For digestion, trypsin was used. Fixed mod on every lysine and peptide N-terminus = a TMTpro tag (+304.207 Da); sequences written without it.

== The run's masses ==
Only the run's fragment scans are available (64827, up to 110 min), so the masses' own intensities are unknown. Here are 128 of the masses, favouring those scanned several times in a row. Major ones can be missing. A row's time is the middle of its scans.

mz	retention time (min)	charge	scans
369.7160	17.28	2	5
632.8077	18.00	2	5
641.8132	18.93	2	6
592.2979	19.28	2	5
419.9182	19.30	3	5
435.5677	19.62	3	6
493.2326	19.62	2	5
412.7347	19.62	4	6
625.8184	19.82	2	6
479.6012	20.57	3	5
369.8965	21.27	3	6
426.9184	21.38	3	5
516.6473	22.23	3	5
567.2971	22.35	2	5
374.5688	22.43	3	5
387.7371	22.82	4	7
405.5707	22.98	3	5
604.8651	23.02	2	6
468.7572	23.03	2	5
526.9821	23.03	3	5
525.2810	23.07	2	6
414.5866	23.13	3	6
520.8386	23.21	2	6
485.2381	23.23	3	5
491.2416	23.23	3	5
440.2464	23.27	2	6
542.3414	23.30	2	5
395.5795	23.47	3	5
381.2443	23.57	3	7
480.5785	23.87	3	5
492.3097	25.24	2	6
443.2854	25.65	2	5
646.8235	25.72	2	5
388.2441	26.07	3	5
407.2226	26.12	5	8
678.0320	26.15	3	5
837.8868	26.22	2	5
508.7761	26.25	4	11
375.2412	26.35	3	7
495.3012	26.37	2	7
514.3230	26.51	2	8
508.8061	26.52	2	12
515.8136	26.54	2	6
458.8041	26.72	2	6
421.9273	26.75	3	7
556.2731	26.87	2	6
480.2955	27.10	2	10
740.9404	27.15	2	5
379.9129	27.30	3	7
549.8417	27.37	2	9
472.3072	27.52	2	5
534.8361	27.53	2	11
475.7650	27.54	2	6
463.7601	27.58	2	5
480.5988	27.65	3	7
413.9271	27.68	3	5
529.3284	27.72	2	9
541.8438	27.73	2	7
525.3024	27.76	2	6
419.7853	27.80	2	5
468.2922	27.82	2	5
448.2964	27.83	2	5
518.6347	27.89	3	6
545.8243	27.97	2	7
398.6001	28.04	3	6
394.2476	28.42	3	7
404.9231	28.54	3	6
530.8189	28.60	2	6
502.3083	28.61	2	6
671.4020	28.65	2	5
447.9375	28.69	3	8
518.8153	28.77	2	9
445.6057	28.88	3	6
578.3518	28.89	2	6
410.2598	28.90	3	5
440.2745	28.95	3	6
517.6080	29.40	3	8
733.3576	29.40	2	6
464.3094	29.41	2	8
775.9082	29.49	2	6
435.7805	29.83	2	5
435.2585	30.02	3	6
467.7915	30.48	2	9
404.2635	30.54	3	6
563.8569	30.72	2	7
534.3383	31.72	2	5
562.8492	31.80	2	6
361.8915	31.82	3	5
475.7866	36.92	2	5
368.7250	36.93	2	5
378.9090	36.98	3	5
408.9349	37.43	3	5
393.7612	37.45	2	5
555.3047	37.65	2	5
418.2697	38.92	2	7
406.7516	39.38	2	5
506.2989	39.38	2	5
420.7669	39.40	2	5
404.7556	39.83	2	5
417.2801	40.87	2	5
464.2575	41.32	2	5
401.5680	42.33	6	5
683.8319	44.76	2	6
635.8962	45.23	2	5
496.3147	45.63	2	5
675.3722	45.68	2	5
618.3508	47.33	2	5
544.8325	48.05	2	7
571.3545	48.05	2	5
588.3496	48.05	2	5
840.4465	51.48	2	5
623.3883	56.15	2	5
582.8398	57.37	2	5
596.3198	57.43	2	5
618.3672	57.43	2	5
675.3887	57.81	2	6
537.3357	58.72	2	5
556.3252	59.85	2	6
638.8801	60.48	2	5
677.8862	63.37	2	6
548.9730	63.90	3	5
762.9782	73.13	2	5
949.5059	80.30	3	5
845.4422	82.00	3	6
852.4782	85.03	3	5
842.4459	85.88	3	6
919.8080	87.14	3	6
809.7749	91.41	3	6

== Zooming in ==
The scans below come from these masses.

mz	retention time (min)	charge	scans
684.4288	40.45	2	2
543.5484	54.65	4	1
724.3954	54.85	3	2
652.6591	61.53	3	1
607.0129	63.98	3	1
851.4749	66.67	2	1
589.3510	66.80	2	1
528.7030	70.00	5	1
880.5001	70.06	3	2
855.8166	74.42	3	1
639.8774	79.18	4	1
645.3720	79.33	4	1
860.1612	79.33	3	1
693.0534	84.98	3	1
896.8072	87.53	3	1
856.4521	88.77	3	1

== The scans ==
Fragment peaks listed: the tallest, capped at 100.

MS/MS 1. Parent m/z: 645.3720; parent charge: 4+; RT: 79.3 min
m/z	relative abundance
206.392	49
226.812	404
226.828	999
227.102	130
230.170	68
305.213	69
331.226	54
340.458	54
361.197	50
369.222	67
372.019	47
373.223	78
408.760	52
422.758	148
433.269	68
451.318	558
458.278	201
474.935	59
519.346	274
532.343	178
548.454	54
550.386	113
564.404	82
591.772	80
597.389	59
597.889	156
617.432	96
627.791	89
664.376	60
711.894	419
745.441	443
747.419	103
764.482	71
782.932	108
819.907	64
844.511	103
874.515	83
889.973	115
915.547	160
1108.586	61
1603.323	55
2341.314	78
Peak identities:
  451.318 y1+ +K
  550.386 y2+ +V
  711.894 y10++
  747.419 y11++ +A
  782.932 y12++ +A
  519.346 b2+ +TI
  745.441 b4+ +PE
  844.511 b5+ +V
  915.547 b6+ +A
  305.213 whole tag
What it could be:
  TIPEVAVAAPPVNDSLQVK with a sodium ion in place of a proton (+21.982 Da); the site is not settled, probable, 90%

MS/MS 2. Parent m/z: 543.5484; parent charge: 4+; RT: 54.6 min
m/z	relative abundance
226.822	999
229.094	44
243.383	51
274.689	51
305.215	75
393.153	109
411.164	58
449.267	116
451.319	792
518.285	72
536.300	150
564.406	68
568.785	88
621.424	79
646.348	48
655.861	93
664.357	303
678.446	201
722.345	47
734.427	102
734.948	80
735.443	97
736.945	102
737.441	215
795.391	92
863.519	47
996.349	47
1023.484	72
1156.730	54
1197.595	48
Peak identities:
  451.319 y1+ +K
  564.406 y2+ +I
  621.424 y3+ +G
  678.446 y4+ +G
  863.519 y6+ +NA
  449.267 b2+ +GS
  536.300 b3+ +S
  664.357 b4+ +Q
  795.391 b5+ +M
  1023.484 b8+ +GGN
  518.285 b3-H2O+
  646.348 b4-H2O+
  229.094 int. GGN
  305.215 whole tag
What it could be:
  GSSQMGGNIATNAGGIK, confident, 99%

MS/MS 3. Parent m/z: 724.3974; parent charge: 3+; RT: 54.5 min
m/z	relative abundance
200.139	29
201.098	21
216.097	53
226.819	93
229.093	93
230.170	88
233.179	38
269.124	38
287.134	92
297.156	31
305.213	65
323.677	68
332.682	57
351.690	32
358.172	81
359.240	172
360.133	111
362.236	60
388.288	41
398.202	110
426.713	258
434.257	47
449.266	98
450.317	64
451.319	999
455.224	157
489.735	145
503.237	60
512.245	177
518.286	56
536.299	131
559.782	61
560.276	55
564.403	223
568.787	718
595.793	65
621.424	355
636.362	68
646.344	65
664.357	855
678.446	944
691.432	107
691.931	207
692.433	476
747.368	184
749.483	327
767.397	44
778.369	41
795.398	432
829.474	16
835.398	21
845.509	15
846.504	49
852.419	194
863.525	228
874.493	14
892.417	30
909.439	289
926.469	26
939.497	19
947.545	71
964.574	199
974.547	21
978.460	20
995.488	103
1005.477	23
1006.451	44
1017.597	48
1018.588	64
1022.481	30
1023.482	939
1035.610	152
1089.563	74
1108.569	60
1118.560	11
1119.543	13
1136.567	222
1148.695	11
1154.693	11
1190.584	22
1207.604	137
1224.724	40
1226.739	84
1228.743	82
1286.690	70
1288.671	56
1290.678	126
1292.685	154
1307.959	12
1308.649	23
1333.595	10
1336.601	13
Same neutral mass as scan 2, at another charge and at about the same time. Recurring here: scan 2's b4+, b5+, b8+, y1+, y2+, y3+, y4+ and y6+.
Peak identities:
  451.319 y1+ +K
  564.403 y2+ +I
  621.424 y3+ +G
  678.446 y4+ +G
  749.483 y5+ +A
  863.525 y6+ +N
  964.574 y7+ +T
  1035.610 y8+ +A
  1148.695 y9+ +I
  362.236 b1+ +G
  449.266 b2+ +S
  536.299 b3+ +S
  664.357 b4+ +Q
  795.398 b5+ +M
  852.419 b6+ +G
  909.439 b7+ +G
  1023.482 b8+ +N
  1136.567 b9+ +I
  1207.604 b10+ +A
  1308.649 b11+ +T
  846.504 y6-NH3+
  947.545 y7-NH3+
  1017.597 y8-H2O+
  1018.588 y8-NH3+
  518.286 b3-H2O+
  646.344 b4-H2O+
  778.369 b5-NH3+
  835.398 b6-NH3+
  892.417 b7-NH3+
  1005.477 b8-H2O+
  1006.451 b8-NH3+
  1118.560 b9-H2O+
  1119.543 b9-NH3+
  1190.584 b10-NH3+
  636.362 a4+
  767.397 a5+
  995.488 a8+
  1108.569 a9+
  216.097 int. SQ
  229.093 int. GGN
  269.124 int. ATN-H2O
  287.134 int. ATN
  358.172 int. ATNA
  360.133 int. MGGN
  305.213 whole tag
What it could be:
  GSSQMGGNIATNAGGIK, confident, 99%

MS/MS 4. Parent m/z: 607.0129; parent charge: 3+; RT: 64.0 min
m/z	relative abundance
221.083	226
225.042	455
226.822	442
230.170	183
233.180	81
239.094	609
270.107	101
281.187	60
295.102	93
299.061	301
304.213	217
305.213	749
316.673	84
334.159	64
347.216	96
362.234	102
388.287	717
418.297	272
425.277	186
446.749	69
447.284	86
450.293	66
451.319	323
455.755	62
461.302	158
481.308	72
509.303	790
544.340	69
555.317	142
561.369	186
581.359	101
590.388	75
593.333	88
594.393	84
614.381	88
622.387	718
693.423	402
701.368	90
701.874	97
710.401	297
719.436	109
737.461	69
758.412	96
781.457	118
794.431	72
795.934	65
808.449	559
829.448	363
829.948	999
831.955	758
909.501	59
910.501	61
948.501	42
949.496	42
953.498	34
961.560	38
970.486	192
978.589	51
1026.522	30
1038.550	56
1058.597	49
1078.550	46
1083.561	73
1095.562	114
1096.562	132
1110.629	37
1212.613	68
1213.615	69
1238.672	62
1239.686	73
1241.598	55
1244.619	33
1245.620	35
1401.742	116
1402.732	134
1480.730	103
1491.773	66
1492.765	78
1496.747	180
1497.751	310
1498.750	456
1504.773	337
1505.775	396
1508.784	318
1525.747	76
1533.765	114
Peak identities:
  304.213 y2++ +KR
  425.277 y4++ +IE
  978.589 y5+ +E
  555.317 y6++ +M
  1238.672 y7+ +E
  1401.742 y8+ +Y
  701.368 y8++
  418.297 b1+ +L
  581.359 b2+ +Y
  710.401 b3+ +E
  970.486 b5+ +ME
  1083.561 b6+ +I
  1212.613 b7+ +E
  590.388 y2-NH3+
  719.436 y3-NH3+
  961.560 y5-NH3+
  305.213 whole tag
  701.874 y8++ iso1
  1213.615 b7+ iso1
  1239.686 y7+ iso1
What it could be:
  LYEMEIEKR, probable, 90%

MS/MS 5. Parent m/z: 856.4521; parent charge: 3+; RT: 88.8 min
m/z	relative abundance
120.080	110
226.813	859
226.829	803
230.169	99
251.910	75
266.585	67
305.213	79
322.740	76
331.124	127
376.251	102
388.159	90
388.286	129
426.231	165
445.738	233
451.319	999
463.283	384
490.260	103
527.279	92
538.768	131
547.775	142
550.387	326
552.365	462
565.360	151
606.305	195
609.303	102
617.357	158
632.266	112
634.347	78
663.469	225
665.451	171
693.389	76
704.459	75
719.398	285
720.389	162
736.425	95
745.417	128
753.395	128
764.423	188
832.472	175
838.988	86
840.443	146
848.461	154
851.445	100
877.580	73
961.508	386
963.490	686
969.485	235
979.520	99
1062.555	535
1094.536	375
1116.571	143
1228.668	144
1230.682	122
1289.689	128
Peak identities:
  848.461 y8+
  963.490 y9+ +N(+0.98)
  1062.555 y10+ +V
  1289.689 y12+ +NL
  463.283 b2+ +GT
  617.357 b4+ +PG
  764.423 b5+ +F
  851.445 b6+ +S
  979.520 b8+ +GA
  1094.536 b9+ +D
  961.508 b8-H2O+
  736.425 a5+
  331.124 int. SGAD
  120.080 imm(F)
  305.213 whole tag
What it could be:
  GTPGFSGADLANLVN(+0.98)EAALFAAR, probable, 90%

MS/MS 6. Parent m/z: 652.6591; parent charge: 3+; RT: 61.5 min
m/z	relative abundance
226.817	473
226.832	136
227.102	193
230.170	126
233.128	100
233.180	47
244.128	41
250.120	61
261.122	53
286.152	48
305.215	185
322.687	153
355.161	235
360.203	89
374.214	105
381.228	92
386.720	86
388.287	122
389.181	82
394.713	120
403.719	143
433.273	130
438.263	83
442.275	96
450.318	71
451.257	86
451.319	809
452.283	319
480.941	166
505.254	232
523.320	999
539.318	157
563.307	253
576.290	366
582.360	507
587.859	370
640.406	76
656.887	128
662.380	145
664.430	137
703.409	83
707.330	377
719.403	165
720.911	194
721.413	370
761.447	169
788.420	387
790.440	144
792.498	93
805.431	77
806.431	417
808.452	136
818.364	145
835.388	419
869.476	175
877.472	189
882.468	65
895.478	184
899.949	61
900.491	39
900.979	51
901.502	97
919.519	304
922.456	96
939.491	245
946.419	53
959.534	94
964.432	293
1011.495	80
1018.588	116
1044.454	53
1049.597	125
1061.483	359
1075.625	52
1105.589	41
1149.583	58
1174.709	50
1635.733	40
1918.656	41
Peak identities:
  374.214 y3+ +AQR
  505.254 y4+ +M
  576.290 y5+ +A
  707.330 y6+ +M
  835.388 y7+ +Q
  964.432 y8+ +E
  1061.483 y9+ +P
  452.283 b1+ +F
  523.320 b2+ +A
  721.413 b4+ +PT
  808.452 b5+ +S
  895.478 b6+ +S
  286.152 y2-NH3+
  818.364 y7-NH3+
  946.419 y8-H2O+
  1044.454 y9-NH3+
  703.409 b4-H2O+
  790.440 b5-H2O+
  877.472 b6-H2O+
  355.161 int. PEQ
  305.215 whole tag
What it could be:
  FAPTSSPEQMAMAQR, confident, 99%

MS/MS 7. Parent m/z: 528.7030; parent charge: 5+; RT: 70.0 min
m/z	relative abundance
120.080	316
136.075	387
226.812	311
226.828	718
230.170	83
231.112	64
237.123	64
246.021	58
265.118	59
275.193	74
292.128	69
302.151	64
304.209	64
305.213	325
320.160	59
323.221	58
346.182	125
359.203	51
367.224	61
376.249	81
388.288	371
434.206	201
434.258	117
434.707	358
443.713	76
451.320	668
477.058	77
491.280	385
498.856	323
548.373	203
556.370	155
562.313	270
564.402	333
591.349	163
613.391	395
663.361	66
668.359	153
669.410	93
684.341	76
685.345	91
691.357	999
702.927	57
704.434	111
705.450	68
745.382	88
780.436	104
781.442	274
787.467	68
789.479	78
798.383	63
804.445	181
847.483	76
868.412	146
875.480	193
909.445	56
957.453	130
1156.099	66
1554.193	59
Peak identities:
  451.320 y1+ +K
  564.402 y2+ +L
  498.856 y3++ +K
  556.370 y4++ +D
  613.391 y5++ +N
  434.258 b1+ +E
  491.280 b2+ +G
  562.313 b3+ +A
  691.357 b4+ +E
  804.445 b5+ +L
  875.480 b6+ +A
  663.361 a4+
  847.483 a6+
  237.123 int. TY-CO
  265.118 int. TY
  292.128 int. YQ
  302.151 int. AFT-H2O
  320.160 int. AFT
  120.080 imm(F)
  136.075 imm(Y)
  305.213 whole tag
What it could be:
  EGAELAFTYQNDKLK, confident, 99%

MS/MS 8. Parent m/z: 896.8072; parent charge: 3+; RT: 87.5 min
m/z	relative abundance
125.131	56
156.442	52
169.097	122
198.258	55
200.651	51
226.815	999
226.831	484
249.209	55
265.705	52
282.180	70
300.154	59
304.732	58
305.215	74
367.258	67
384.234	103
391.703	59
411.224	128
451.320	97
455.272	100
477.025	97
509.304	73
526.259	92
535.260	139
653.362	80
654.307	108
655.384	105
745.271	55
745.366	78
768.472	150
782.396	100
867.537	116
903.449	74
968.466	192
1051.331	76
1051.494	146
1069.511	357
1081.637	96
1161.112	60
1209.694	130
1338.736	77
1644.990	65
Peak identities: no ion series assigned
What it could be: unknown

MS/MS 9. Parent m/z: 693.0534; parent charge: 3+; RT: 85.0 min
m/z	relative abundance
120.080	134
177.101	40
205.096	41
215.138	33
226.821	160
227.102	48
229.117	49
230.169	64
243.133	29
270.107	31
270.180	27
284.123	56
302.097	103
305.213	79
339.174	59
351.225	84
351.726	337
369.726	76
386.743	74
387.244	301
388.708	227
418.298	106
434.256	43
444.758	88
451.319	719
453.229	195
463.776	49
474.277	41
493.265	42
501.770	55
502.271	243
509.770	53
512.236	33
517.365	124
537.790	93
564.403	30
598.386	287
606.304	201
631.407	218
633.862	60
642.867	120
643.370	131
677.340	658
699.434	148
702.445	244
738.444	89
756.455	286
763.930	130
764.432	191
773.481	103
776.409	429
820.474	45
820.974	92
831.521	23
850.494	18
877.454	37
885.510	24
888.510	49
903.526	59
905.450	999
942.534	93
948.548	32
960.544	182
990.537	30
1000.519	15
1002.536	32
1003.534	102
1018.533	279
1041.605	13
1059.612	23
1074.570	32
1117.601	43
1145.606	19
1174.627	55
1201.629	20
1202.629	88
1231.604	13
Peak identities:
  451.319 y1+ +K
  598.386 y2+ +F
  699.434 y3+ +T
  756.455 y4+ +G
  903.526 y5+ +F
  960.544 y6+ +G
  1059.612 y7+ +V
  434.256 b1+ +E
  606.304 b3+ +GD
  677.340 b4+ +A
  776.409 b5+ +V
  905.450 b6+ +Q(+0.98)
  1018.533 b7+ +L
  1117.601 b8+ +V
  1174.627 b9+ +G
  738.444 y4-H2O+
  369.726 y4-H2O++
  885.510 y5-H2O+
  942.534 y6-H2O+
  1041.605 y7-H2O+
  1000.519 b7-H2O+
  877.454 a6+
  990.537 a7+
  177.101 int. GF-CO
  205.096 int. GF
  215.138 int. Q(+0.98)L-CO
  229.117 int. VQ(+0.98)
  243.133 int. Q(+0.98)L
  270.180 int. LVG
  120.080 imm(F)
  305.213 whole tag
What it could be:
  EGDAVQ(+0.98)LVGFGTFK, confident, 99%

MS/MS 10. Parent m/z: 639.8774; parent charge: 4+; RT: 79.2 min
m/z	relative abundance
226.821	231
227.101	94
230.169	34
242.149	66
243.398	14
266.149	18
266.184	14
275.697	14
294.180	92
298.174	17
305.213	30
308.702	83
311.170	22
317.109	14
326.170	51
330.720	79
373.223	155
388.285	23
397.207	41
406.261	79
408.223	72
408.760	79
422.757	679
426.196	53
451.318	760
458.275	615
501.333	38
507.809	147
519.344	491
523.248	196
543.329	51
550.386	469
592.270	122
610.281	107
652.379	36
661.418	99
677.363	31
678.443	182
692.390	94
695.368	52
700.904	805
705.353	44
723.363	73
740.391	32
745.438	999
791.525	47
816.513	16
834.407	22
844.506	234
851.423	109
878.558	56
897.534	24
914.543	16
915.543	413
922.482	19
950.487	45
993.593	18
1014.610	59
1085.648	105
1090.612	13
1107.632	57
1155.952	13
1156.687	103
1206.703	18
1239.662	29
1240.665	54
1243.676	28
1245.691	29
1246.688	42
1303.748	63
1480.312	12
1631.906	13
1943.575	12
Compared with scan 1, this peptide measures about 21.98 Da lighter. Recurring here: that scan's b2+, b4+, b5+, b6+, y1+ and y2+. Shifted by that mass, divided by the ion's charge: that scan's y10++ to 700.904.
Peak identities:
  451.318 y1+ +K
  550.386 y2+ +V
  275.697 y2++
  678.443 y3+ +Q
  791.525 y4+ +L
  878.558 y5+ +S
  993.593 y6+ +D
  1107.632 y7+ +N
  1206.703 y8+ +V
  1303.748 y9+ +P
  652.379 y9++
  700.904 y10++ +P
  406.261 b1+ +T
  519.344 b2+ +I
  745.438 b4+ +PE
  844.506 b5+ +V
  915.543 b6+ +A
  1014.610 b7+ +V
  1085.648 b8+ +A
  1156.687 b9+ +A
  661.418 y3-NH3+
  1090.612 y7-NH3+
  692.390 y10-NH3++
  501.333 b2-H2O+
  897.534 b6-H2O+
  816.513 a5+
  227.101 int. PE
  242.149 int. LQ
  266.149 int. APP
  294.180 int. PPV
  311.170 int. PVN
  317.109 int. NDS
  326.170 int. PEV
  397.207 int. PEVA
  408.223 int. PPVN
  426.196 int. PVND
  523.248 int. PPVND
  610.281 int. PPVNDS
  305.213 whole tag
What it could be:
  TIPEVAVAAPPVNDSLQVK, confident, 99%

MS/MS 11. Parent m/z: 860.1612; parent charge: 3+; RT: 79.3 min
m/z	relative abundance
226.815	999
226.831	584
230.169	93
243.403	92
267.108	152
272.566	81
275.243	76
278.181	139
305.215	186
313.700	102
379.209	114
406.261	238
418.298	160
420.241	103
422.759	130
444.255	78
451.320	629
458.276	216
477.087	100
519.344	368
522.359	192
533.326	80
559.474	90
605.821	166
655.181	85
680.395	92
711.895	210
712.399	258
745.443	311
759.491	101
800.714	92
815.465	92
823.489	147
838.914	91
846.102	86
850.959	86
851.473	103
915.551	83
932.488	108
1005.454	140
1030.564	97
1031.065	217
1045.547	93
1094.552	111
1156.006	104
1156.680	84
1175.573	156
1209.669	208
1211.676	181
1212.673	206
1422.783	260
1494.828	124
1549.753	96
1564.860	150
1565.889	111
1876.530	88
Peak identities:
  451.320 y1+ +K
  1422.783 y10+
  711.895 y10++
  1564.860 y12+ +AA
  1030.564 y17++
  406.261 b1+ +T
  519.344 b2+ +I
  745.443 b4+ +PE
  915.551 b6+ +VA
  1156.680 b9+ +VAA
  305.215 whole tag
  712.399 y10++ iso1
  1031.065 y17++ iso1
What it could be:
  TIPEVAVAAPPVNDSLQVK with a sodium ion in place of a proton (+21.982 Da) (unlocalised), possible, 40%
  anything else, possible, 60%

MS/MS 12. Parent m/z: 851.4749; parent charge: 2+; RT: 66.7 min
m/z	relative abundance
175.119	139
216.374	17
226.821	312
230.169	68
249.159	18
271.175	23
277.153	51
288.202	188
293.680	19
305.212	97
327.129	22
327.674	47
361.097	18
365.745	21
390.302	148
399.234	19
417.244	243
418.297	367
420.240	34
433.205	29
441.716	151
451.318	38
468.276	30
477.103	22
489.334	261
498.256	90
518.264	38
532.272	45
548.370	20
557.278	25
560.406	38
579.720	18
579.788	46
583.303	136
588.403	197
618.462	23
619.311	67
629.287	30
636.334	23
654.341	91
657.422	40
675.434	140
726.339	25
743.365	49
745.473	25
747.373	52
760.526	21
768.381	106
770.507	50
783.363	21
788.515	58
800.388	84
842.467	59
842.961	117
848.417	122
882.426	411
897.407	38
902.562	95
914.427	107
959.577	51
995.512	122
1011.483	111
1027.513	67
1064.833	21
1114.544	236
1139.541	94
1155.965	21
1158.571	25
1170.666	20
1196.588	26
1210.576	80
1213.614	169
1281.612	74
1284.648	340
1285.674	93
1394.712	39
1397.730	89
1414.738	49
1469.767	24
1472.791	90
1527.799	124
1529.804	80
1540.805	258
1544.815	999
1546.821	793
Peak identities:
  175.119 y1+ +R
  288.202 y2+ +I
  417.244 y3+ +E
  532.272 y4+ +D
  743.365 y6+ +PN
  800.388 y7+ +G
  914.427 y8+ +N
  1027.513 y9+ +L
  1114.544 y10+ +S
  1213.614 y11+ +V
  1284.648 y12+ +A
  418.297 b1+ +L
  489.334 b2+ +A
  588.403 b3+ +V
  675.434 b4+ +S
  788.515 b5+ +L
  902.562 b6+ +N
  959.577 b7+ +G
  1170.666 b9+ +PN
  1414.738 b11+ +DE
  271.175 y2-NH3+
  399.234 y3-H2O+
  629.287 y5-NH3+
  726.339 y6-NH3+
  783.363 y7-NH3+
  897.407 y8-NH3+
  1196.588 y11-NH3+
  657.422 b4-H2O+
  770.507 b5-H2O+
  1397.730 b11-NH3+
  390.302 a1+
  560.406 a3+
  760.526 a5+
  842.467 precursor-H2O++
  842.961 precursor-NH3++
  327.129 int. PND
  305.212 whole tag
What it could be:
  LAVSLNGPNDEIR, confident, 99%

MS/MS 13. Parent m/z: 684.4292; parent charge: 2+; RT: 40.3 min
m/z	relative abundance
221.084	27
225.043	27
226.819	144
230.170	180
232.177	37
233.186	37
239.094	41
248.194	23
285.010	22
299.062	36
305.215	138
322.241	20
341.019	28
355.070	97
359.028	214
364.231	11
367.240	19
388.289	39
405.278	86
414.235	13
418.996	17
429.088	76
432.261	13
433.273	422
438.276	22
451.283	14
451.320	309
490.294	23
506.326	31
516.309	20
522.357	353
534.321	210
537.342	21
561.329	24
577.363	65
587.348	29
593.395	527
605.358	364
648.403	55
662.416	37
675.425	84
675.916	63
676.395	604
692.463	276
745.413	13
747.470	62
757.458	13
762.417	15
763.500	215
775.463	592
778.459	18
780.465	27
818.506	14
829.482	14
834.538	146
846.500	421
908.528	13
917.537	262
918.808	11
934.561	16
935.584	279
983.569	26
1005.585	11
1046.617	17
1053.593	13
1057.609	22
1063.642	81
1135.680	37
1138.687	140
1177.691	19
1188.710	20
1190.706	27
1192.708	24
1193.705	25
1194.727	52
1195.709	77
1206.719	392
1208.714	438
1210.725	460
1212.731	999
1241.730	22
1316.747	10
Peak identities:
  451.320 y1+ +K
  522.357 y2+ +A
  593.395 y3+ +A
  692.463 y4+ +V
  763.500 y5+ +A
  834.538 y6+ +A
  935.584 y7+ +T
  433.273 b1+ +Q
  534.321 b2+ +T
  605.358 b3+ +A
  676.395 b4+ +A
  775.463 b5+ +V
  846.500 b6+ +A
  917.537 b7+ +A
  516.309 b2-H2O+
  587.348 b3-H2O+
  757.458 b5-H2O+
  829.482 b6-NH3+
  405.278 a1+
  506.326 a2+
  577.363 a3+
  648.403 a4+
  747.470 a5+
  818.506 a6+
  675.425 precursor-H2O++
  675.916 precursor-NH3++
  305.215 whole tag
What it could be:
  QTAAVAAK, confident, 99%

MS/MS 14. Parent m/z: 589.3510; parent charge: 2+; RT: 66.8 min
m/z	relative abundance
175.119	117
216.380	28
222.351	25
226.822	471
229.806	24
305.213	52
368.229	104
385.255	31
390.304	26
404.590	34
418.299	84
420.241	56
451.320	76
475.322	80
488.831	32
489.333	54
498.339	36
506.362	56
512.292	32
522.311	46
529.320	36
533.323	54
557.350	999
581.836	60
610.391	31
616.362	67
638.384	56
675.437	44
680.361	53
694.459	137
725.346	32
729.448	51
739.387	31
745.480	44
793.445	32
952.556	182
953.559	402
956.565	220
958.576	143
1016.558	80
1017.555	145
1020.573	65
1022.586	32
Peak identities:
  175.119 y1+ +R
  385.255 y3+ +PL
  498.339 y4+ +L
  420.241 b1+ +D
  533.323 b2+ +I
  680.361 b3+ +M(+15.99)
  793.445 b4+ +L
  368.229 y3-NH3+
  694.459 y6-CH4SO+
  616.362 b3-CH4SO+
  729.448 b4-CH4SO+
  557.350 precursor-CH4SO++
  305.213 whole tag
What it could be:
  DIM(+15.99)LPLR, probable, 85%
  DLM(+15.99)IPLR, unlikely, 5%

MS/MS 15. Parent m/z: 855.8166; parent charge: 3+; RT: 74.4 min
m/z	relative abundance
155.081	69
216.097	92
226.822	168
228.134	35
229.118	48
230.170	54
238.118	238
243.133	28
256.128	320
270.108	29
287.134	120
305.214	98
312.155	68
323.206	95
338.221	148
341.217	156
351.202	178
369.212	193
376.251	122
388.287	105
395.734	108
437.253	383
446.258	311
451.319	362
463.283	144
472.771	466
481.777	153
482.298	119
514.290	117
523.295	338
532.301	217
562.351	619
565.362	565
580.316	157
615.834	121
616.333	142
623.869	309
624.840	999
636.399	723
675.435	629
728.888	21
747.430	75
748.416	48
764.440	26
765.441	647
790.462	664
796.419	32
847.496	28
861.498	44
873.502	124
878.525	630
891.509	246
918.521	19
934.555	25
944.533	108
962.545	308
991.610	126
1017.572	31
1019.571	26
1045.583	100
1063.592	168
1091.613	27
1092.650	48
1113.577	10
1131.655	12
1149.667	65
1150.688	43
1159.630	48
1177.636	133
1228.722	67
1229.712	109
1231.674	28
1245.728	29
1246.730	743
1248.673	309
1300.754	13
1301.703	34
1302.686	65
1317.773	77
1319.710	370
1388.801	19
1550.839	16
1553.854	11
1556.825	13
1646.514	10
Peak identities:
  451.319 y1+ +K
  565.362 y2+ +N
  636.399 y3+ +A
  765.441 y4+ +E
  878.525 y5+ +L
  991.610 y6+ +I
  1092.650 y7+ +T
  1246.730 y9+ +PG
  623.869 y9++
  1317.773 y10+ +A
  1388.801 y11+ +A
  376.251 b1+ +A
  463.283 b2+ +S
  562.351 b3+ +V
  675.435 b4+ +I
  790.462 b5+ +D
  891.509 b6+ +T
  962.545 b7+ +A
  1063.592 b8+ +T
  1177.636 b9+ +N
  1248.673 b10+ +A
  1319.710 b11+ +A
  747.430 y4-H2O+
  748.416 y4-NH3+
  861.498 y5-NH3+
  1228.722 y9-H2O+
  1229.712 y9-NH3+
  873.502 b6-H2O+
  944.533 b7-H2O+
  1045.583 b8-H2O+
  1159.630 b9-H2O+
  1301.703 b11-H2O+
  1302.686 b11-NH3+
  1556.825 b14-H2O+
  934.555 a7+
  155.081 int. PG
  216.097 int. TN
  229.118 int. ID
  238.118 int. PGT-H2O
  243.133 int. LE
  256.128 int. PGT
  287.134 int. ATN
  369.212 int. PGTI
  482.298 int. PGTIL
  305.214 whole tag
What it could be:
  ASVIDTATNAAPGTILEANK, confident, 99%

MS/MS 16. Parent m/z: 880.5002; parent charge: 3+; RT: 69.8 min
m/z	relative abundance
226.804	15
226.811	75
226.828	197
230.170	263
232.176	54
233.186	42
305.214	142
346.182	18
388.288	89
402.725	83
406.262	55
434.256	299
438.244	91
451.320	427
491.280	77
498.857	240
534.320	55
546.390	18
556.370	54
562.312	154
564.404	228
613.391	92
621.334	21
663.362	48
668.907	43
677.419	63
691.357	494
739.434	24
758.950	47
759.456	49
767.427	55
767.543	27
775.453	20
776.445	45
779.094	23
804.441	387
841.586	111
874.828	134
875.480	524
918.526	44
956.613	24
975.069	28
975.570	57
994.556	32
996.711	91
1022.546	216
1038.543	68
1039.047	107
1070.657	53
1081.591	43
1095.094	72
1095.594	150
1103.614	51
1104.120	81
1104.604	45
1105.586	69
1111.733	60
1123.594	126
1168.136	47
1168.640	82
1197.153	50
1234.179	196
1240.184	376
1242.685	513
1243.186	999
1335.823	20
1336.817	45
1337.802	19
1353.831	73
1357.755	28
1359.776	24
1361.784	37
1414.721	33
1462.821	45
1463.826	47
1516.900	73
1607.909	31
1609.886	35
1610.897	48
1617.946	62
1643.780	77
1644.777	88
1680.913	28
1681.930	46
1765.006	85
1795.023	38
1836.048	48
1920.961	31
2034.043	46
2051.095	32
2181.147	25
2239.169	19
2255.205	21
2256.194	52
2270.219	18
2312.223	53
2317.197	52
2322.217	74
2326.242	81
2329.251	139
Same neutral mass as scan 7, at another charge and at about the same time. Shared peaks include that scan's b4+, b5+, b6+, y1+, y2+, y3++, y4++ and y5++.
Peak identities:
  451.320 y1+ +K
  564.404 y2+ +L
  996.711 y3+ +K
  498.857 y3++
  1111.733 y4+ +D
  556.370 y4++
  613.391 y5++ +N
  1353.831 y6+ +Q
  677.419 y6++
  1516.900 y7+ +Y
  758.950 y7++
  1617.946 y8+ +T
  1765.006 y9+ +F
  1836.048 y10+ +A
  918.526 y10++
  975.069 y11++ +L
  1103.614 y14++ +GAE
  434.256 b1+ +E
  491.280 b2+ +G
  562.312 b3+ +A
  691.357 b4+ +E
  804.441 b5+ +L
  875.480 b6+ +A
  1022.546 b7+ +F
  1123.594 b8+ +T
  1414.721 b10+ +YQ
  1643.780 b12+ +ND
  1038.543 b13++ +K
  1095.094 b14++ +L
  546.390 y2-H2O+
  1335.823 y6-H2O+
  1336.817 y6-NH3+
  668.907 y6-NH3++
  1105.586 b8-H2O+
  406.262 a1+
  534.320 a3+
  663.362 a4+
  776.445 a5+
  994.556 a7+
  1095.594 a8+
  874.828 precursor-NH3+++
  305.214 whole tag
  759.456 y7++ iso1
  975.570 y11++ iso1
  1039.047 b13++ iso1
  1104.120 y14++ iso1
  1644.777 b12+ iso1
What it could be:
  EGAELAFTYQNDKLK, confident, 99%

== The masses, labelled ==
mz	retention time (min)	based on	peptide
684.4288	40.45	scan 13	QTAAVAAK
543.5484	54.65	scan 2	GSSQMGGNIATNAGGIK
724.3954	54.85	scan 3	GSSQMGGNIATNAGGIK
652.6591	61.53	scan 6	FAPTSSPEQMAMAQR
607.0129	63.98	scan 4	LYEMEIEKR
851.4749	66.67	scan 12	LAVSLNGPNDEIR
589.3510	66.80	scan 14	DIM(+15.99)LPLR
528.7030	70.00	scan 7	EGAELAFTYQNDKLK
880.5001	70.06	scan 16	EGAELAFTYQNDKLK
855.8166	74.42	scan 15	ASVIDTATNAAPGTILEANK
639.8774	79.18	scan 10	TIPEVAVAAPPVNDSLQVK
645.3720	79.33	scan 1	TIPEVAVAAPPVNDSLQVK with a sodium ion in place of a proton (+21.982 Da); the site is not settled
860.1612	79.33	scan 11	TIPEVAVAAPPVNDSLQVK, carrying a sodium ion in place of a proton (+21.982 Da) at an undetermined site (only a guess)
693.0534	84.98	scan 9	EGDAVQ(+0.98)LVGFGTFK
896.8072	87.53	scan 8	unlabelled
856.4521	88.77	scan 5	GTPGFSGADLANLVN(+0.98)EAALFAAR